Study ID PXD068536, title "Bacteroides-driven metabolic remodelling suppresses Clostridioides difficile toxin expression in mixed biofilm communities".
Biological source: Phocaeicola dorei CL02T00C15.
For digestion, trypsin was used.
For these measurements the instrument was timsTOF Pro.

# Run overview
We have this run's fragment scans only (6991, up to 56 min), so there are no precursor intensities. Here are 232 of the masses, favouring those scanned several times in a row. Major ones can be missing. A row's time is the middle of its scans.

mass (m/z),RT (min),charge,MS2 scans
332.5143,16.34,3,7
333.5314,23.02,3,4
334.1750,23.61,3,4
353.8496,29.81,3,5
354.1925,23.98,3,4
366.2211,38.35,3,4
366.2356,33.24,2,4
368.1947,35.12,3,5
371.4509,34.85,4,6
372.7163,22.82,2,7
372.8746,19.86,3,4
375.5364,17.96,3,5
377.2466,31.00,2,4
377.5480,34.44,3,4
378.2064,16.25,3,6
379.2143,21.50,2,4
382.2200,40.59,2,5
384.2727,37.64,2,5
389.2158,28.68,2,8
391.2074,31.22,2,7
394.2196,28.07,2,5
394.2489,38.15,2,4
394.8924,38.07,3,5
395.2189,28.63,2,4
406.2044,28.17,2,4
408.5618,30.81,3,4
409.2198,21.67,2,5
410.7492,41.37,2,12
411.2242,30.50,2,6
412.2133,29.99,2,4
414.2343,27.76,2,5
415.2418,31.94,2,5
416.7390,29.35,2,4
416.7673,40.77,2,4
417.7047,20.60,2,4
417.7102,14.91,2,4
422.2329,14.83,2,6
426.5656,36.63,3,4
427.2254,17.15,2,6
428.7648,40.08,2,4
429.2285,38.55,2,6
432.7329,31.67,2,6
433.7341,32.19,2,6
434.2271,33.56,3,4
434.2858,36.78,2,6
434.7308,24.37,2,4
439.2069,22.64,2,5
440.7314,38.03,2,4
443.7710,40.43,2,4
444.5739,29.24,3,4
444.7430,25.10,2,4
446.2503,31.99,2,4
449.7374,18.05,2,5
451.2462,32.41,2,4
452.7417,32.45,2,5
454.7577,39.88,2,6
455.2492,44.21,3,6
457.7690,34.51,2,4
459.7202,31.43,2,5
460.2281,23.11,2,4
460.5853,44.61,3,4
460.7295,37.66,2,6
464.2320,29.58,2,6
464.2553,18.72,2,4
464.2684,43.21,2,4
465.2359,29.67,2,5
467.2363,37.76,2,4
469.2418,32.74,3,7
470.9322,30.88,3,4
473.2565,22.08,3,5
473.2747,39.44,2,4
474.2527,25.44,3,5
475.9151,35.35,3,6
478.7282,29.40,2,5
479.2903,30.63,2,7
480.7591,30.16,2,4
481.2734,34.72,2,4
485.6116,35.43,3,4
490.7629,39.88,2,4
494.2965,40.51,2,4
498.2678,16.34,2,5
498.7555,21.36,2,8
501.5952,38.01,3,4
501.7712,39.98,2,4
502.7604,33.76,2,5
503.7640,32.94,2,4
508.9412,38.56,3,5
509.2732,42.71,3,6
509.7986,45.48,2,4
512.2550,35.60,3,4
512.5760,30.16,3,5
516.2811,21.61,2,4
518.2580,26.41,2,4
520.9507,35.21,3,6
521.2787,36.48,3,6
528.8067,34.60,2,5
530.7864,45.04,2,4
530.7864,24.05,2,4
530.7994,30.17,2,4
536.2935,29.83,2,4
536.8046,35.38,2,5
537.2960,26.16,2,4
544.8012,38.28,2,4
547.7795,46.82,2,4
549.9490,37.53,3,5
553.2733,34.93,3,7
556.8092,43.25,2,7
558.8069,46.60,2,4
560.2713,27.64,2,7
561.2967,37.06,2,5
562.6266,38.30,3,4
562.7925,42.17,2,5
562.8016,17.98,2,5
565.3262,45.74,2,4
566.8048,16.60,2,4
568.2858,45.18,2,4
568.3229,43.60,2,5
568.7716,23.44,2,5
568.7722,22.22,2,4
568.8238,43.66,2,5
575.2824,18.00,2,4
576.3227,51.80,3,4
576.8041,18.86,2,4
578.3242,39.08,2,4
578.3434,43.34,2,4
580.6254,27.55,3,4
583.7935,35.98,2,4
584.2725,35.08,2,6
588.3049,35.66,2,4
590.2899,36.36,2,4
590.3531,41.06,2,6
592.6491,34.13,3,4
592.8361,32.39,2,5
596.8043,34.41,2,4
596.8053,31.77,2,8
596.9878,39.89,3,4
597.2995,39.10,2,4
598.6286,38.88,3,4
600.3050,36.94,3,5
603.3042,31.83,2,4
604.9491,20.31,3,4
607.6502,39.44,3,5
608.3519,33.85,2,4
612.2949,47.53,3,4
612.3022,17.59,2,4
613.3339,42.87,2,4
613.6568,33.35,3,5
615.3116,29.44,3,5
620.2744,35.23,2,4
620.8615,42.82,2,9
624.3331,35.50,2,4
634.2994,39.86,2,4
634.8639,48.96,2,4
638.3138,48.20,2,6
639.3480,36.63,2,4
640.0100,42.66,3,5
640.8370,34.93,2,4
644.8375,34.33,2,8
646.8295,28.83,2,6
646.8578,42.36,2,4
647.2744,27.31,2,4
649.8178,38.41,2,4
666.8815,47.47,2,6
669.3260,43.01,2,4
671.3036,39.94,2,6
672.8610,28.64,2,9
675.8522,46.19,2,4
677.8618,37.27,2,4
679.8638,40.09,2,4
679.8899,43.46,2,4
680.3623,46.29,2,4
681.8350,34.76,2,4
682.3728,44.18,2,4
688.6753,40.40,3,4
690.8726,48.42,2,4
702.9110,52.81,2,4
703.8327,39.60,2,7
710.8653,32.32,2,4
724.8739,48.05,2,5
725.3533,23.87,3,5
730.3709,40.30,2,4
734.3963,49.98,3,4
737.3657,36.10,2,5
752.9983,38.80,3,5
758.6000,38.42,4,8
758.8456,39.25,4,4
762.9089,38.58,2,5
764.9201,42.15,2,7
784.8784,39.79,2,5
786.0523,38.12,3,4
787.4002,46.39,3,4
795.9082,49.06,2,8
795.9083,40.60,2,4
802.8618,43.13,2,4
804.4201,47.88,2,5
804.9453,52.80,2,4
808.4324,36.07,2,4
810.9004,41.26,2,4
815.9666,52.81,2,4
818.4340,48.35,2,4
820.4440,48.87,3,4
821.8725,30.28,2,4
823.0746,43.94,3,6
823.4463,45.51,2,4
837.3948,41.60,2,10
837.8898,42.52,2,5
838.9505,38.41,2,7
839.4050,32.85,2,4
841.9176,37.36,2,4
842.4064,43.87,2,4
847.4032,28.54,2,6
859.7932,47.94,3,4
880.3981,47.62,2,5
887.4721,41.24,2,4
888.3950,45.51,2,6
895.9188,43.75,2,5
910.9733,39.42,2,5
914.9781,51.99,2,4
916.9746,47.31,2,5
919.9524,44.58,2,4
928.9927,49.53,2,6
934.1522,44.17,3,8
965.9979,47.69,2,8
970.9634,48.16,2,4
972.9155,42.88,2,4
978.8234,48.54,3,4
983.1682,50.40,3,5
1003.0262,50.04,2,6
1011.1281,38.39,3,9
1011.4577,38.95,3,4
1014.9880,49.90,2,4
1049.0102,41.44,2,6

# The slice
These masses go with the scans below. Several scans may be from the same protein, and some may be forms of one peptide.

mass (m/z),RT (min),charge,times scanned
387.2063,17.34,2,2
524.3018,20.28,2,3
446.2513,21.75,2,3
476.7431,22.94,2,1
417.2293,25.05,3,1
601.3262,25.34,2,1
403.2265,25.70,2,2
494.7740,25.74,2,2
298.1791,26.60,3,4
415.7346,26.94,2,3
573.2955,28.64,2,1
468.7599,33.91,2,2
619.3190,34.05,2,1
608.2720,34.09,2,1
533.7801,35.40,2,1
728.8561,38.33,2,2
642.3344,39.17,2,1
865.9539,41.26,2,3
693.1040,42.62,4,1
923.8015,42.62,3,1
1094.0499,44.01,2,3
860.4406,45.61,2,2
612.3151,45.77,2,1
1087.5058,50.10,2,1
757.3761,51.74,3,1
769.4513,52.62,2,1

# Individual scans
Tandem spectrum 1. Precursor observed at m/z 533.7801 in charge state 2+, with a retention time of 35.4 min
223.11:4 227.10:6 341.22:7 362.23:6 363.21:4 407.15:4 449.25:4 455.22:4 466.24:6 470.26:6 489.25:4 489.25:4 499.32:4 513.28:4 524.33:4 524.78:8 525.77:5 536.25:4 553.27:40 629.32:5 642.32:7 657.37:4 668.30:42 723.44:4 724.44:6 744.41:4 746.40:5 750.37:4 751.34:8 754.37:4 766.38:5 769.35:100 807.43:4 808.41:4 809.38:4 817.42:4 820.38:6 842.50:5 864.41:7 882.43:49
Possible identities:
1. AIITDSFSGR | 0.99
Protein: Pyruvate kinase (pyk, A0A076J0M3)
Peak annotations:
mz,ion
466.24,y4
489.25,y9-H2O++
524.78,parent-H2O++
536.25,y5-NH3
553.27,y5
668.30,y6
751.34,y7-H2O
769.35,y7
817.42,b8-H2O
864.41,y8-H2O
882.43,y8

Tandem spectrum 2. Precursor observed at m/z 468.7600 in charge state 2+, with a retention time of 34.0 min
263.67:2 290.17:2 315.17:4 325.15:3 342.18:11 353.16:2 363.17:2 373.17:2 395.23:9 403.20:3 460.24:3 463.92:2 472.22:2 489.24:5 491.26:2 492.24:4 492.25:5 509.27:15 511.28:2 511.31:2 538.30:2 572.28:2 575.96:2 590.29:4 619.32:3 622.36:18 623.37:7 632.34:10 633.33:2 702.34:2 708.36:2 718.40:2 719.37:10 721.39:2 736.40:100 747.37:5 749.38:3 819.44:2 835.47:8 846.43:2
Possible identities:
1. TVNINFTK | 0.99
Protein: DUF4847 domain-containing protein (CE91St7_29350, A0A076J6R5)
Peak annotations:
mz,ion
315.17,b3
342.18,internal-NIN
363.17,internal-NFT
395.23,y3
460.24,parent-NH3++
489.24,internal-NINF
491.26,y4-H2O
492.24,y4-NH3
509.27,y4
622.36,y5
719.37,y6-NH3
736.40,y6
835.47,y7

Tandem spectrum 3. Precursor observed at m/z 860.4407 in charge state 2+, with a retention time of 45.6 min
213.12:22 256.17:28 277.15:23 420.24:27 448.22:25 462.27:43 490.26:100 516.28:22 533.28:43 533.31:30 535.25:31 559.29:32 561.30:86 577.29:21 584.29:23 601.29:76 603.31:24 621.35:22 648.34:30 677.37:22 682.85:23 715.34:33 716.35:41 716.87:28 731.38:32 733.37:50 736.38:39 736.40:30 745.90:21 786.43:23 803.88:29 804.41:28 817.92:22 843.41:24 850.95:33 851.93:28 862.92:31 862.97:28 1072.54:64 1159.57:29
Possible identities:
1. AALYAASPLFNPENNK | 0.90
Protein: RagB/SusD family nutrient uptake outer membrane protein (DWW04_15445, A0A0K2HQI7)
Peak annotations:
mz,ion
490.26,b5
533.31,a6
561.30,b6
601.29,y5
648.34,b7
715.34,y6
1072.54,y9
1159.57,y10

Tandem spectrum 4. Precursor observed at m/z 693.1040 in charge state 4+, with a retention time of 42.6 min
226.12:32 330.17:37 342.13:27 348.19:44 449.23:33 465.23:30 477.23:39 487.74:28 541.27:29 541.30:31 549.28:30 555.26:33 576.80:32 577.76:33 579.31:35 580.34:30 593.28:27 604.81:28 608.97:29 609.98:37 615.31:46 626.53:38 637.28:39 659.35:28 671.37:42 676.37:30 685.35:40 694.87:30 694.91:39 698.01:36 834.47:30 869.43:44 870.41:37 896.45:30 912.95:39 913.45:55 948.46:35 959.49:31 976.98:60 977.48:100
Possible identities:
1. IYAELAGVGASADAYHLTASHPEGLGAK | 0.90
Protein: 3-oxoacyl-[acyl-carrier-protein] synthase 2 (fabF, A0A076J2S5)
Peak annotations:
mz,ion
348.19,b3
477.23,b4
608.97,y18+++
659.35,y13++
671.37,y7
869.43,y17++
912.95,y18++
913.45,y18++ isotope
948.46,y19++
976.98,y20++
977.48,y20++ isotope

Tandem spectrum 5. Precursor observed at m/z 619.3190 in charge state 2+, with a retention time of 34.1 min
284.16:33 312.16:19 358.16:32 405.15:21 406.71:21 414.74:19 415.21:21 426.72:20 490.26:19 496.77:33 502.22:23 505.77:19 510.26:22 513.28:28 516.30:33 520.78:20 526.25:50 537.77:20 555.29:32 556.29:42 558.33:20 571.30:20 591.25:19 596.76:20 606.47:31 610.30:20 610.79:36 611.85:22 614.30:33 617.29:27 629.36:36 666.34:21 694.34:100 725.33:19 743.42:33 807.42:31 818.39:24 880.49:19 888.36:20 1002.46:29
Possible identities:
1. LSTELPADYTK | 0.90
Protein: RagB/SusD family nutrient uptake outer membrane protein (DWW04_15445, A0A0K2HQI7)
Peak annotations:
mz,ion
284.16,b3-H2O
510.26,y9-H2O++
526.25,y4
694.34,y6
807.42,y7

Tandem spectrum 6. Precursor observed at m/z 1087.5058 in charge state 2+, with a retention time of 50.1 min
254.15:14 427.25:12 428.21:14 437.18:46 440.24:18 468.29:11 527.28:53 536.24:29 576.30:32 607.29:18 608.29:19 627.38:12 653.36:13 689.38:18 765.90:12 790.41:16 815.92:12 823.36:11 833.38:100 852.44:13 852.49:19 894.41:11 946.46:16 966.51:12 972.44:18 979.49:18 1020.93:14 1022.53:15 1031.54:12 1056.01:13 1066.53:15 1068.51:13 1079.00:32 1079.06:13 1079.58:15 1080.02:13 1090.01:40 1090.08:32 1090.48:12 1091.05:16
Possible identities:
1. LVFSEIYM(+15.99)NDLPEAVM(+15.99)DR | 0.90
Protein: PepSY domain-containing protein (E1J06_09385, A0AAX2R431)
Peak annotations:
mz,ion
437.18,y3
536.24,y4
576.30,b5
607.29,y5
689.38,b6
833.38,y7
852.44,b7
946.46,y8
972.44,y16-H2O++
1079.00,parent-NH3++

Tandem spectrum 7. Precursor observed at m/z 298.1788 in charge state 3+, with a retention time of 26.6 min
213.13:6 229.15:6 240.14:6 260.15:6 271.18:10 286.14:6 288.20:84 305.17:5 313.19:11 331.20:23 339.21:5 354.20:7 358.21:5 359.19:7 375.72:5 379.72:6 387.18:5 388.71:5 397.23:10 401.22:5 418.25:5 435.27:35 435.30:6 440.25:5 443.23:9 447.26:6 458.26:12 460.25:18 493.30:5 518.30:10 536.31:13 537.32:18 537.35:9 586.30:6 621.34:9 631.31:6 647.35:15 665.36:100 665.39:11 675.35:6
Possible identities: no reliable match

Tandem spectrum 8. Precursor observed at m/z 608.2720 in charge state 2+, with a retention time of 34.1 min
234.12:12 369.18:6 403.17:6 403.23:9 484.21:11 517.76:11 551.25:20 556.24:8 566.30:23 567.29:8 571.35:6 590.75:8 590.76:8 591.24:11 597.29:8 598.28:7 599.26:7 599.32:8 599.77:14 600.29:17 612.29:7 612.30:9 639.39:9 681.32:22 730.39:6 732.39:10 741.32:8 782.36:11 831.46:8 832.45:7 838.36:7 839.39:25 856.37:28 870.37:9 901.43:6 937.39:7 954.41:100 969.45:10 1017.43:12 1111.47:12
Possible identities:
1. NFN(+0.98)GTDYIDR | 0.90
Protein: 3-oxoacyl-[acyl-carrier-protein] synthase 2 (fabF, A0A076J2S5)
Peak annotations:
mz,ion
234.12,a2
403.23,y3
551.25,y9++
566.30,y4
599.26,parent-H2O++
681.32,y5
782.36,y6
839.39,y7
937.39,y8-NH3
954.41,y8

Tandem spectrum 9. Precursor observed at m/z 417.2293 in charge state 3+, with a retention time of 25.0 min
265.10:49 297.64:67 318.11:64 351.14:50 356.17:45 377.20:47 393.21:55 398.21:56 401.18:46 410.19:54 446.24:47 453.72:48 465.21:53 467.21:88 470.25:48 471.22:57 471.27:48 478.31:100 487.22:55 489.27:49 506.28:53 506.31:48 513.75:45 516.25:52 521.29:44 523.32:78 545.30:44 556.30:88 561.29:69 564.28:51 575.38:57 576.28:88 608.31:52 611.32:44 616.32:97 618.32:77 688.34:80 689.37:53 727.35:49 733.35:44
Possible identities:
1. KTYIQFAHNK | 0.90
Protein: DUF4847 domain-containing protein (CE91St7_29350, A0A076J6R5)
Peak annotations:
mz,ion
393.21,b3
398.21,y3
489.27,b4-NH3
561.29,y9++
616.32,y5
727.35,y6-NH3

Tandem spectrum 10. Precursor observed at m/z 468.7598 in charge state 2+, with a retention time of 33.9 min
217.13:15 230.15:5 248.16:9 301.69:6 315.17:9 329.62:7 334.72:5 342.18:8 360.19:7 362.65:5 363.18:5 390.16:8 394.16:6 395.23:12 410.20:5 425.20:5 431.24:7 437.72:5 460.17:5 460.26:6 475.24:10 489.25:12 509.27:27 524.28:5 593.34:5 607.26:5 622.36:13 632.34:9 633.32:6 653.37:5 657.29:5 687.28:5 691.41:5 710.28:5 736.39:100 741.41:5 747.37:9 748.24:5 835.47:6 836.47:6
Same precursor as scan 2 and at about the same time. Shared peaks include that scan's b3, y3, y4, y5, y6 and y7.
Possible identities:
1. TVNINFTK | 0.99
Protein: DUF4847 domain-containing protein (CE91St7_29350, A0A076J6R5)
Peak annotations:
mz,ion
230.15,y2-H2O
248.16,y2
315.17,b3
360.19,y6-NH3++
395.23,y3
489.25,internal-NINF
509.27,y4
524.28,b5-H2O
622.36,y5
736.39,y6
835.47,y7
836.47,y7 isotope

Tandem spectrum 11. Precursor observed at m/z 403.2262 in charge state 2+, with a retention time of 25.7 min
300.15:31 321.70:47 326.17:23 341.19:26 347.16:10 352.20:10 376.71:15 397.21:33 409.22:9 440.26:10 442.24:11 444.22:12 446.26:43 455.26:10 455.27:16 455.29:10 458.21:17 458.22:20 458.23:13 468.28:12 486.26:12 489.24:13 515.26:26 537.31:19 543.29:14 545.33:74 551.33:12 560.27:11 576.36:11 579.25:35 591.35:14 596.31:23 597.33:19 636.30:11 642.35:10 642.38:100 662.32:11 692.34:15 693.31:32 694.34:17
Possible identities:
1. YPVEAVK | 0.99
Protein: Pyruvate kinase (pyk, A0A076J0M3)
Peak annotations:
mz,ion
300.15,internal-VEA
321.70,y6++
326.17,internal-PVE
397.21,internal-PVEA
446.26,y4
489.24,b4
545.33,y5
560.27,b5
642.38,y6

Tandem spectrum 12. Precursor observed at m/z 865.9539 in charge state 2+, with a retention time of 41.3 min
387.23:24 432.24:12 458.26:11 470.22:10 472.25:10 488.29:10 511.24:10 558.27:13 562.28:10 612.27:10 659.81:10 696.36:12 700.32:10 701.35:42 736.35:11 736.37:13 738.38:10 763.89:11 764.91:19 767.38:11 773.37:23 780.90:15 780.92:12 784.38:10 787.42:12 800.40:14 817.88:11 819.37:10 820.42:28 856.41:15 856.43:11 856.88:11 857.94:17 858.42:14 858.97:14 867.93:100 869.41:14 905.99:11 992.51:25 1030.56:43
Possible identities:
1. TTAIAGGEPIPYQIGDK | 0.90
Protein: Pyruvate kinase (pyk, A0A076J0M3)
Peak annotations:
mz,ion
387.23,b4
432.24,y4
458.26,b5
701.35,b8
764.91,y15++
820.42,y7
1030.56,y9

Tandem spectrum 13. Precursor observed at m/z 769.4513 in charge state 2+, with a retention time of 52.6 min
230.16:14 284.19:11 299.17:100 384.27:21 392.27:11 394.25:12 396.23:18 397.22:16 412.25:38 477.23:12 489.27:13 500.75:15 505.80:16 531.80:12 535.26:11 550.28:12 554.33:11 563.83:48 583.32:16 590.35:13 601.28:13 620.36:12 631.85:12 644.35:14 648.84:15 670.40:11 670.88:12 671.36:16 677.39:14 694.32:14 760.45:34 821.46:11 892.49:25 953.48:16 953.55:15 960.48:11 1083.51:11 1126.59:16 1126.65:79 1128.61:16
Possible identities:
1. QAVIPVIDVVETVR | 0.60
2. none of these | 0.40
Protein: 2-C-methyl-D-erythritol 4-phosphate cytidylyltransferase (ispD, A0AA95KWB2), if the peptide is right
Peak annotations:
mz,ion
299.17,b3
394.25,b4-H2O
412.25,b4
563.83,y10++
760.45,parent-H2O++
1126.65,y10

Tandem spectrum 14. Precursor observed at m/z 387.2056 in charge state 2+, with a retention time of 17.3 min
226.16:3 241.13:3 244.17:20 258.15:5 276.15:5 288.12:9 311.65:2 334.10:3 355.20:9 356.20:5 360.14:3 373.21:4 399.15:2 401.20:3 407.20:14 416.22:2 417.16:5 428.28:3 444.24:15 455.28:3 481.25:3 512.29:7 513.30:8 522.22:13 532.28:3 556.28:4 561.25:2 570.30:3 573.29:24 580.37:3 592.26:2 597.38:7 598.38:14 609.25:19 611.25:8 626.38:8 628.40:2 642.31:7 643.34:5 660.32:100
Possible identities:
1. ISEAEPK | 0.99
Protein: Biopolymer transporter ExbD (CE91St7_22830, A0A076IW69)
Peak annotations:
mz,ion
226.16,y2-H2O
244.17,y2
355.20,y3-H2O
373.21,y3
401.20,b4
444.24,y4
573.29,y5
642.31,y6-H2O
660.32,y6

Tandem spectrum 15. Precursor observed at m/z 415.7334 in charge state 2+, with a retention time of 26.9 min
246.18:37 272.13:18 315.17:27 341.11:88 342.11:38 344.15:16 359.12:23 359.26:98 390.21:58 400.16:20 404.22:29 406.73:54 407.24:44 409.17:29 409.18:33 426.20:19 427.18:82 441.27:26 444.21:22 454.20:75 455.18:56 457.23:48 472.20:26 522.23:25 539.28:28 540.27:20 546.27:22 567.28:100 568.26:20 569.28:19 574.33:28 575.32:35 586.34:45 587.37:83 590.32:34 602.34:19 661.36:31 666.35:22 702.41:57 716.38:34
Possible identities:
1. QDDIIVK | 0.99
Protein: Biopolymer transporter ExbD (CE91St7_22830, A0A076IW69)
Peak annotations:
mz,ion
246.18,y2
341.11,b3-H2O
344.15,internal-DDI
359.12,b3
359.26,y3
406.73,parent-H2O++
444.21,a4
454.20,b4-H2O
455.18,b4-NH3
457.23,internal-DDII
472.20,b4
567.28,b5-H2O
568.26,b5-NH3
587.37,y5
666.35,b6-H2O
702.41,y6

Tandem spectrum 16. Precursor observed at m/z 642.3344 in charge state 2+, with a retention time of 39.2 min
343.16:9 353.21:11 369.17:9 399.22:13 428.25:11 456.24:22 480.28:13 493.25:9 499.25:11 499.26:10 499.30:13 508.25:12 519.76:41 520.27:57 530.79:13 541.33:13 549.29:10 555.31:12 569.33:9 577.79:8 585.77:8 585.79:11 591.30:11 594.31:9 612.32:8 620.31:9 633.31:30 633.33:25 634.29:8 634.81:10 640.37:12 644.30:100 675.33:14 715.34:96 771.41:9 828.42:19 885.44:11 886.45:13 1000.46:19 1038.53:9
Possible identities:
1. LGLDGIAPAEN(+0.98)GR | 0.80
2. none of these | 0.20
Protein: RagB/SusD family nutrient uptake outer membrane protein (DWW04_15445, A0A0K2HQI7), if the peptide is right
Peak annotations:
mz,ion
343.16,internal-GLDG
369.17,internal-APAE
399.22,b4
456.24,b5
541.33,a6
569.33,b6
585.79,y12++
633.33,parent-H2O++
640.37,b7
644.30,y6
715.34,y7
828.42,y8
885.44,y9
1000.46,y10

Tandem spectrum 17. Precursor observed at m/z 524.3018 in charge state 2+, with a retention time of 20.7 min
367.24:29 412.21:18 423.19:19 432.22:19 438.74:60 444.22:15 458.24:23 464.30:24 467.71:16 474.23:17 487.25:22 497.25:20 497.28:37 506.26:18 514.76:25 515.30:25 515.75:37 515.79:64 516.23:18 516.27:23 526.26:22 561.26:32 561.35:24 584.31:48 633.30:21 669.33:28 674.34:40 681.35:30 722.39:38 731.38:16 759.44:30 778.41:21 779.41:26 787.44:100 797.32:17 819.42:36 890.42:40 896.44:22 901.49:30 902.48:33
Possible identities:
1. RLPPPPENK | 0.99
Protein: Biopolymer transporter ExbD (CE91St7_22830, A0A076IW69)
Peak annotations:
mz,ion
367.24,b3
464.30,b4
487.25,y4
515.30,parent-H2O++
515.79,parent-NH3++
561.35,b5
584.31,y5
681.35,y6
778.41,y7
787.44,b7
901.49,b8

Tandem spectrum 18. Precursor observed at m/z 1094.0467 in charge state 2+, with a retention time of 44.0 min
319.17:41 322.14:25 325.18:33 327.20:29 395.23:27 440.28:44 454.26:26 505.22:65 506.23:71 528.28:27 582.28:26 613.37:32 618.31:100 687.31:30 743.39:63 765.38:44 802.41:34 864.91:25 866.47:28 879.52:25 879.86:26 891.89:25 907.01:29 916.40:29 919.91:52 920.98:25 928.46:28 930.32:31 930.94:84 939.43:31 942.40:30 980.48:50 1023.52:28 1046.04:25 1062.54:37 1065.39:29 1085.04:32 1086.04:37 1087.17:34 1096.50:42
Possible identities:
1. INVLTSDAHEQTLFLGEDGK | 0.90
Protein: PepSY domain-containing protein (E1J06_09385, A0AAX2R431)
Peak annotations:
mz,ion
319.17,y3
327.20,b3
440.28,b4
505.22,y5
618.31,y6
743.39,b7
765.38,y7
930.94,y17++
980.48,y18++
1062.54,b10-H2O
1085.04,parent-H2O++

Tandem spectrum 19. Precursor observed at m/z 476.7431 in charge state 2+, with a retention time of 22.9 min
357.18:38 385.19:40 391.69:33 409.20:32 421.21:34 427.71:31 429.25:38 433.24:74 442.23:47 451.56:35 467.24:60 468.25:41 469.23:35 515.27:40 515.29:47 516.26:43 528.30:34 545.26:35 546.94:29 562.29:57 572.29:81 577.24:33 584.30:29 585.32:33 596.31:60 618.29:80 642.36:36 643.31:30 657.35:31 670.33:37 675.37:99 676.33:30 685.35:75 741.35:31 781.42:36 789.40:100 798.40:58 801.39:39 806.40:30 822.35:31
Possible identities:
1. YNIETQGK | 0.99
Protein: Bifunctional protein FolD (folD, A0A0K2HIZ6)
Peak annotations:
mz,ion
433.24,y4
545.26,y5-NH3
562.29,y5
657.35,y6-H2O
675.37,y6
789.40,y7

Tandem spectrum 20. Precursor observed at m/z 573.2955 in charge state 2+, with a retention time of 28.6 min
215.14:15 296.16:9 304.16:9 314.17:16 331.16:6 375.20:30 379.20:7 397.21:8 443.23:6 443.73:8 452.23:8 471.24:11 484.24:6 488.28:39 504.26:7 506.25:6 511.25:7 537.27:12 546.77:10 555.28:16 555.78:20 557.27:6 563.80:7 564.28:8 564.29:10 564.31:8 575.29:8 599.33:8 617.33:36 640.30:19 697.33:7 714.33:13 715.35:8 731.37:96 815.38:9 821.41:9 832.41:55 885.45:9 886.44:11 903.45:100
Possible identities:
1. EIATNELAER | 0.99
Protein: Large ribosomal subunit protein uL29 (rpmC, A0A076IXF3)
Peak annotations:
mz,ion
215.14,a2
296.16,b3-H2O
304.16,y2
314.17,b3
375.20,y3
397.21,b4-H2O
443.23,y8-H2O++
452.23,y8++
488.28,y4
511.25,b5-H2O
564.28,parent-H2O++
617.33,y5
640.30,b6-H2O
714.33,y6-NH3
731.37,y6
832.41,y7
885.45,y8-H2O
903.45,y8

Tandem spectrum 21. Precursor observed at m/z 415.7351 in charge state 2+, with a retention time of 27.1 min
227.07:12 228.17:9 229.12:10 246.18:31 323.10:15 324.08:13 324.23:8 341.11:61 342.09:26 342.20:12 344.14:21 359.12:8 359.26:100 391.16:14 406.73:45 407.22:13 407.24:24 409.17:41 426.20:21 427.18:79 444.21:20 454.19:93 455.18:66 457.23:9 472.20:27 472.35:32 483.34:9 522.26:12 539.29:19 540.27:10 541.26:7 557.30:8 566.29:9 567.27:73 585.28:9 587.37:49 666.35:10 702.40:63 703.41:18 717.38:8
Same precursor as scan 15 and at about the same time. Recurring here: that scan's b3, b4, y2, y3, y5 and y6.
Possible identities:
1. QDDIIVK | 0.99
Protein: Biopolymer transporter ExbD (CE91St7_22830, A0A076IW69)
Peak annotations:
mz,ion
227.07,b2-NH3
228.17,y2-H2O
229.12,internal-DI
246.18,y2
341.11,b3-H2O
342.09,b3-NH3
342.20,internal-DII
344.14,internal-DDI
359.12,b3
359.26,y3
406.73,parent-H2O++
407.22,parent-NH3++
444.21,a4
454.19,b4-H2O
455.18,b4-NH3
472.20,b4
472.35,y4
557.30,a5
567.27,b5-H2O
585.28,b5
587.37,y5
702.40,y6

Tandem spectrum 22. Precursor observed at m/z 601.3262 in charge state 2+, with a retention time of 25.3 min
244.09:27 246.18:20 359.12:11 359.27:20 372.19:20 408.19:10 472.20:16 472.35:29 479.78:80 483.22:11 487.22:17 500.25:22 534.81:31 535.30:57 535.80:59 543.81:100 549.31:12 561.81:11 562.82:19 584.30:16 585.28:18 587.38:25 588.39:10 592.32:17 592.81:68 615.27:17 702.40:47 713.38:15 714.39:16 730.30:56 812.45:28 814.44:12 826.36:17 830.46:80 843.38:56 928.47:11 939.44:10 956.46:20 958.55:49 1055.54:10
Relative to scan 21, the neutral mass is about 371.18 Da heavier. Recurring here: scan 21's y2, y3, y4, y5 and y6. Moved by the same mass: scan 21's b3 to 730.30 (b6 here), b4 to 843.38 (b7 here), b5 to 956.46 (b8 here).
Possible identities:
1. DQKQDDIIVK | 0.99
Protein: Biopolymer transporter ExbD (CE91St7_22830, A0A076IW69)
Peak annotations:
mz,ion
244.09,b2
246.18,y2
359.12,internal-QDD
359.27,y3
372.19,b3
472.20,internal-QDDI
472.35,y4
479.78,y8++
483.22,b4-NH3
487.22,internal-KQDD
500.25,b4
534.81,y9-H2O++
535.30,y9-NH3++
535.80,y9-NH3++ isotope
543.81,y9++
587.38,y5
592.32,parent-H2O++
592.81,parent-NH3++
615.27,b5
702.40,y6
730.30,b6
812.45,y7-H2O
826.36,b7-NH3
830.46,y7
843.38,b7
939.44,b8-NH3
956.46,b8
958.55,y8
1055.54,b9

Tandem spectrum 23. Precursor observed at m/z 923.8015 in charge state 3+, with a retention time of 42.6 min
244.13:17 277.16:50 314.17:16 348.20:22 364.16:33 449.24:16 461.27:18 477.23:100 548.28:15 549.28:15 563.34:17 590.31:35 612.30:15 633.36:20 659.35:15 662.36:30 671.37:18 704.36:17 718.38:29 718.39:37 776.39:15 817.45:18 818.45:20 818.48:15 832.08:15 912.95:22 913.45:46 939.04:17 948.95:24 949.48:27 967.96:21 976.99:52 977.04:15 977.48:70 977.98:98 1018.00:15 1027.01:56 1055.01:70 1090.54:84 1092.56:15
Same neutral mass as scan 4, at another charge and at about the same time. Recurring here: scan 4's b3, b4, y7, y13++, y18++ and y20++.
Possible identities:
1. IYAELAGVGASADAYHLTASHPEGLGAK | 0.90
Protein: 3-oxoacyl-[acyl-carrier-protein] synthase 2 (fabF, A0A076J2S5)
Peak annotations:
mz,ion
277.16,b2
314.17,internal-AEL
348.20,b3
477.23,b4
590.31,b5
659.35,y13++
671.37,y7
718.38,b7
776.39,y15++
817.45,b8
912.95,y18++
913.45,y18++ isotope
949.48,y10-NH3
967.96,y20-H2O++
976.99,y20++
977.48,y20++ isotope
977.98,y20++ 2nd isotope
1018.00,y21-NH3++
1055.01,y22++
1090.54,y23++

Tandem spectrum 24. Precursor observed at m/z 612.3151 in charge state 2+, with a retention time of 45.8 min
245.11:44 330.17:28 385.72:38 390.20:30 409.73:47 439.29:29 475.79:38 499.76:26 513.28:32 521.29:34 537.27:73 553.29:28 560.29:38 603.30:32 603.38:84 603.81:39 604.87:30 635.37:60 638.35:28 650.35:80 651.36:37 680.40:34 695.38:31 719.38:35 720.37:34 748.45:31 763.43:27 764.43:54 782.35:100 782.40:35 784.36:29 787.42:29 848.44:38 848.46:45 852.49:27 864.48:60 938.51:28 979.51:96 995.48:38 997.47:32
Possible identities:
1. MIDTIIFQDK | 0.90
Protein: tRNA (N(6)-L-threonylcarbamoyladenosine(37)-C(2))-methylthiotransferase MtaB (CE91St7_00080, A0AA37NFM8)
Peak annotations:
mz,ion
330.17,internal-IDT
390.20,y3
537.27,y4
603.81,parent-NH3++
650.35,y5
763.43,y6
864.48,y7
979.51,y8

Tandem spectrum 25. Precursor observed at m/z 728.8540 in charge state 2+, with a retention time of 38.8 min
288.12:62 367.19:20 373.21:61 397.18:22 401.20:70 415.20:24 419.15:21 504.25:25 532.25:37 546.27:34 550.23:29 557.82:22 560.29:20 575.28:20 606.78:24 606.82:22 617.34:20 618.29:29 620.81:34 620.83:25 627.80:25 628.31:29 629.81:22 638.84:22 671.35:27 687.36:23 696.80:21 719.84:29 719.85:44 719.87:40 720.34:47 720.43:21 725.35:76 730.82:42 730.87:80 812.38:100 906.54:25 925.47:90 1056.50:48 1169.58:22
Possible identities:
1. TDALMLSGETAYGK | 0.99
Protein: Pyruvate kinase (pyk, A0A076J0M3)
Peak annotations:
mz,ion
288.12,b3
367.19,y3
373.21,a4
401.20,b4
532.25,b5
620.81,y12++
719.85,parent-H2O++
720.34,parent-NH3++
725.35,y7
812.38,y8
925.47,y9
1056.50,y10
1169.58,y11

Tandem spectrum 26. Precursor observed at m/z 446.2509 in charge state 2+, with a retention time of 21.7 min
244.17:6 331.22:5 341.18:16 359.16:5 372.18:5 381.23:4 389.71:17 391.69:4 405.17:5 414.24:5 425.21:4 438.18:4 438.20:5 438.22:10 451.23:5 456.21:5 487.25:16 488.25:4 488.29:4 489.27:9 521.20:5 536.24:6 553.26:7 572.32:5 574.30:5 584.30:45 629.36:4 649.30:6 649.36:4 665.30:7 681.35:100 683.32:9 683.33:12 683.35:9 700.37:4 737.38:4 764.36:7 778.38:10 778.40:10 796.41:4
Relative to scan 17, this peptide measures about 156.10 Da lighter. Recurring here: that scan's y4, y5, y6 and y7.
Possible identities:
1. LPPPPENK | 0.99
Protein: Biopolymer transporter ExbD (CE91St7_22830, A0A076IW69)
Peak annotations:
mz,ion
341.18,y6++
372.18,y3-H2O
389.71,y7++
487.25,y4
584.30,y5
681.35,y6
778.40,y7

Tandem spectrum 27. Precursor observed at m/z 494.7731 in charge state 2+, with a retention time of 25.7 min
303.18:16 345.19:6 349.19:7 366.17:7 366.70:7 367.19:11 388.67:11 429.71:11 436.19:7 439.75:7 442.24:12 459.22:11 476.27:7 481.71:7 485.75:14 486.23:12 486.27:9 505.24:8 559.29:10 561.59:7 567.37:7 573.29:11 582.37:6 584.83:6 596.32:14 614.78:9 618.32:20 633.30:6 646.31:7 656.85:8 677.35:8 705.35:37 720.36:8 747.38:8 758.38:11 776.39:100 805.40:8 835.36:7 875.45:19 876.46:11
Possible identities:
1. IVASISDQR | 0.99
Protein: Pyruvate kinase (pyk, A0A076J0M3)
Peak annotations:
mz,ion
303.18,y2
486.27,parent-NH3++
505.24,y4
618.32,y5
705.35,y6
758.38,y7-H2O
776.39,y7
875.45,y8

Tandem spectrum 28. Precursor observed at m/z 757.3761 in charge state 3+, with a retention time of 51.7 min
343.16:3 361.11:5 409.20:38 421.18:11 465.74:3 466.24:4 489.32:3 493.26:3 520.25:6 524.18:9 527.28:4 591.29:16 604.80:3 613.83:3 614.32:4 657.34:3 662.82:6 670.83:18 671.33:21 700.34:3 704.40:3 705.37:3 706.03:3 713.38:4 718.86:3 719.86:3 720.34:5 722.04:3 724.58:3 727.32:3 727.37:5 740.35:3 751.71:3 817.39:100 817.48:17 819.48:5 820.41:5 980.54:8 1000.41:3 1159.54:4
Possible identities:
1. KLVFSEIYMNDLPEAVMDR | 0.99
Protein: PepSY domain-containing protein (E1J06_09385, A0AAX2R431)
Peak annotations:
mz,ion
343.16,internal-NDL
409.20,y7++
421.18,y3
465.74,y8++
520.25,y4
524.18,internal-YMND
591.29,y5
604.80,b10-NH3++
670.83,b11++
671.33,b11++ isotope
704.40,b6
718.86,b12-NH3++
720.34,y6
727.32,y12++
727.37,b12++
751.71,parent-NH3+++
817.39,y7
817.48,b7
980.54,b8
1159.54,y10

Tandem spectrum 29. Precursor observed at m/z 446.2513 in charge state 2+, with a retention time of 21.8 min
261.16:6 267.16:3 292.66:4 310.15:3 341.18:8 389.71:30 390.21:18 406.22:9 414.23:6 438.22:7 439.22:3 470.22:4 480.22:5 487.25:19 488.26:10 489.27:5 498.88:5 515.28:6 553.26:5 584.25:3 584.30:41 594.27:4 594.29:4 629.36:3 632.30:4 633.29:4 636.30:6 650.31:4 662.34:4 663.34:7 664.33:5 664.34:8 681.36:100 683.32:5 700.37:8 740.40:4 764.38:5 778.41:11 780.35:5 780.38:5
Same precursor as scan 26 and at about the same time. The peaks in common include that scan's y4, y5, y6, y6++, y7 and y7++.
Possible identities:
1. LPPPPENK | 0.99
Protein: Biopolymer transporter ExbD (CE91St7_22830, A0A076IW69)
Peak annotations:
mz,ion
261.16,y2
292.66,y5++
341.18,y6++
389.71,y7++
390.21,y3
470.22,y4-NH3
487.25,y4
584.30,y5
632.30,internal-PPPPEN
663.34,y6-H2O
664.33,y6-NH3
681.36,y6
778.41,y7

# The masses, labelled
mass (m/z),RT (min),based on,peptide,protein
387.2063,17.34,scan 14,ISEAEPK,Biopolymer transporter ExbD (A0A076IW69)
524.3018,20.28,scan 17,RLPPPPENK,Biopolymer transporter ExbD (A0A076IW69)
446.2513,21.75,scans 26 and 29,LPPPPENK,Biopolymer transporter ExbD (A0A076IW69)
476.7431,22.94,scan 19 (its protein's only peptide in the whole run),YNIETQGK,folD (rests on one peptide)
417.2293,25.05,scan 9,KTYIQFAHNK,DUF4847 domain-containing protein (A0A076J6R5)
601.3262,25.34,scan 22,DQKQDDIIVK,Biopolymer transporter ExbD (A0A076IW69)
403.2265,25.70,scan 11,YPVEAVK,pyk
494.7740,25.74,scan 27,IVASISDQR,pyk
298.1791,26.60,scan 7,unknown,-
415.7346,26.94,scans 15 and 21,QDDIIVK,Biopolymer transporter ExbD (A0A076IW69)
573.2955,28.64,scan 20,EIATNELAER,rpmC
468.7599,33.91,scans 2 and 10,TVNINFTK,DUF4847 domain-containing protein (A0A076J6R5)
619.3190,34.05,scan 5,LSTELPADYTK,RagB/SusD family nutrient uptake outer membrane protein (A0A0K2HQI7)
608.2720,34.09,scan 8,NFN(+0.98)GTDYIDR,fabF
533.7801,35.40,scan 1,AIITDSFSGR,pyk
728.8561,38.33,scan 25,TDALMLSGETAYGK,pyk
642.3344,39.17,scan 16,LGLDGIAPAEN(+0.98)GR (uncertain),"RagB/SusD family nutrient uptake outer membrane protein (A0A0K2HQI7), if the peptide is right"
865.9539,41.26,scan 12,TTAIAGGEPIPYQIGDK,pyk
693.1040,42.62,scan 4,IYAELAGVGASADAYHLTASHPEGLGAK,fabF
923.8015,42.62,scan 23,IYAELAGVGASADAYHLTASHPEGLGAK,fabF
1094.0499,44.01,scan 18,INVLTSDAHEQTLFLGEDGK,PepSY domain-containing protein (A0AAX2R431)
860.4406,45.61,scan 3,AALYAASPLFNPENNK,RagB/SusD family nutrient uptake outer membrane protein (A0A0K2HQI7)
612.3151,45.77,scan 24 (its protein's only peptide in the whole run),MIDTIIFQDK,tRNA (N(6)-L-threonylcarbamoyladenosine(37)-C(2))-methylthiotransferase MtaB (A0AA37NFM8) (rests on one peptide)
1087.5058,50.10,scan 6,LVFSEIYM(+15.99)NDLPEAVM(+15.99)DR,PepSY domain-containing protein (A0AAX2R431)
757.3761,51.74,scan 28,KLVFSEIYMNDLPEAVMDR,PepSY domain-containing protein (A0AAX2R431)
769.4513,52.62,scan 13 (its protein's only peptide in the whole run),QAVIPVIDVVETVR (uncertain),"ispD, if the peptide is right (rests on one peptide)"

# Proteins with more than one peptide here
- Scans 1, 11, 12, 25 and 27: 5 peptides of Pyruvate kinase (pyk, A0A076J0M3). These scans cover residues 8-16, 72-88, 303-323 and 372-381 of its 487 residues.
- Scans 2, 9 and 10: 2 peptides of DUF4847 domain-containing protein (CE91St7_29350, A0A076J6R5). These scans cover residues 110-117 and 153-162 of its 164 residues.
- Scans 3 and 5: 2 peptides of RagB/SusD family nutrient uptake outer membrane protein (DWW04_15445, A0A0K2HQI7). These scans cover residues 196-206 and 232-247 of its 565 residues. Scan 16 may belong here too.
- Scans 4, 8 and 23: 2 peptides of 3-oxoacyl-[acyl-carrier-protein] synthase 2 (fabF, A0A076J2S5). These scans cover residues 56-65 and 257-284 of its 421 residues.
- Scans 6, 18 and 28: 3 peptides of PepSY domain-containing protein (E1J06_09385, A0AAX2R431). These scans cover residues 39-57 and 82-101 of its 104 residues.
- Scans 14, 15, 17, 21, 22, 26 and 29: 5 peptides of Biopolymer transporter ExbD (CE91St7_22830, A0A076IW69). These scans cover residues 42-60 and 185-191 of its 196 residues.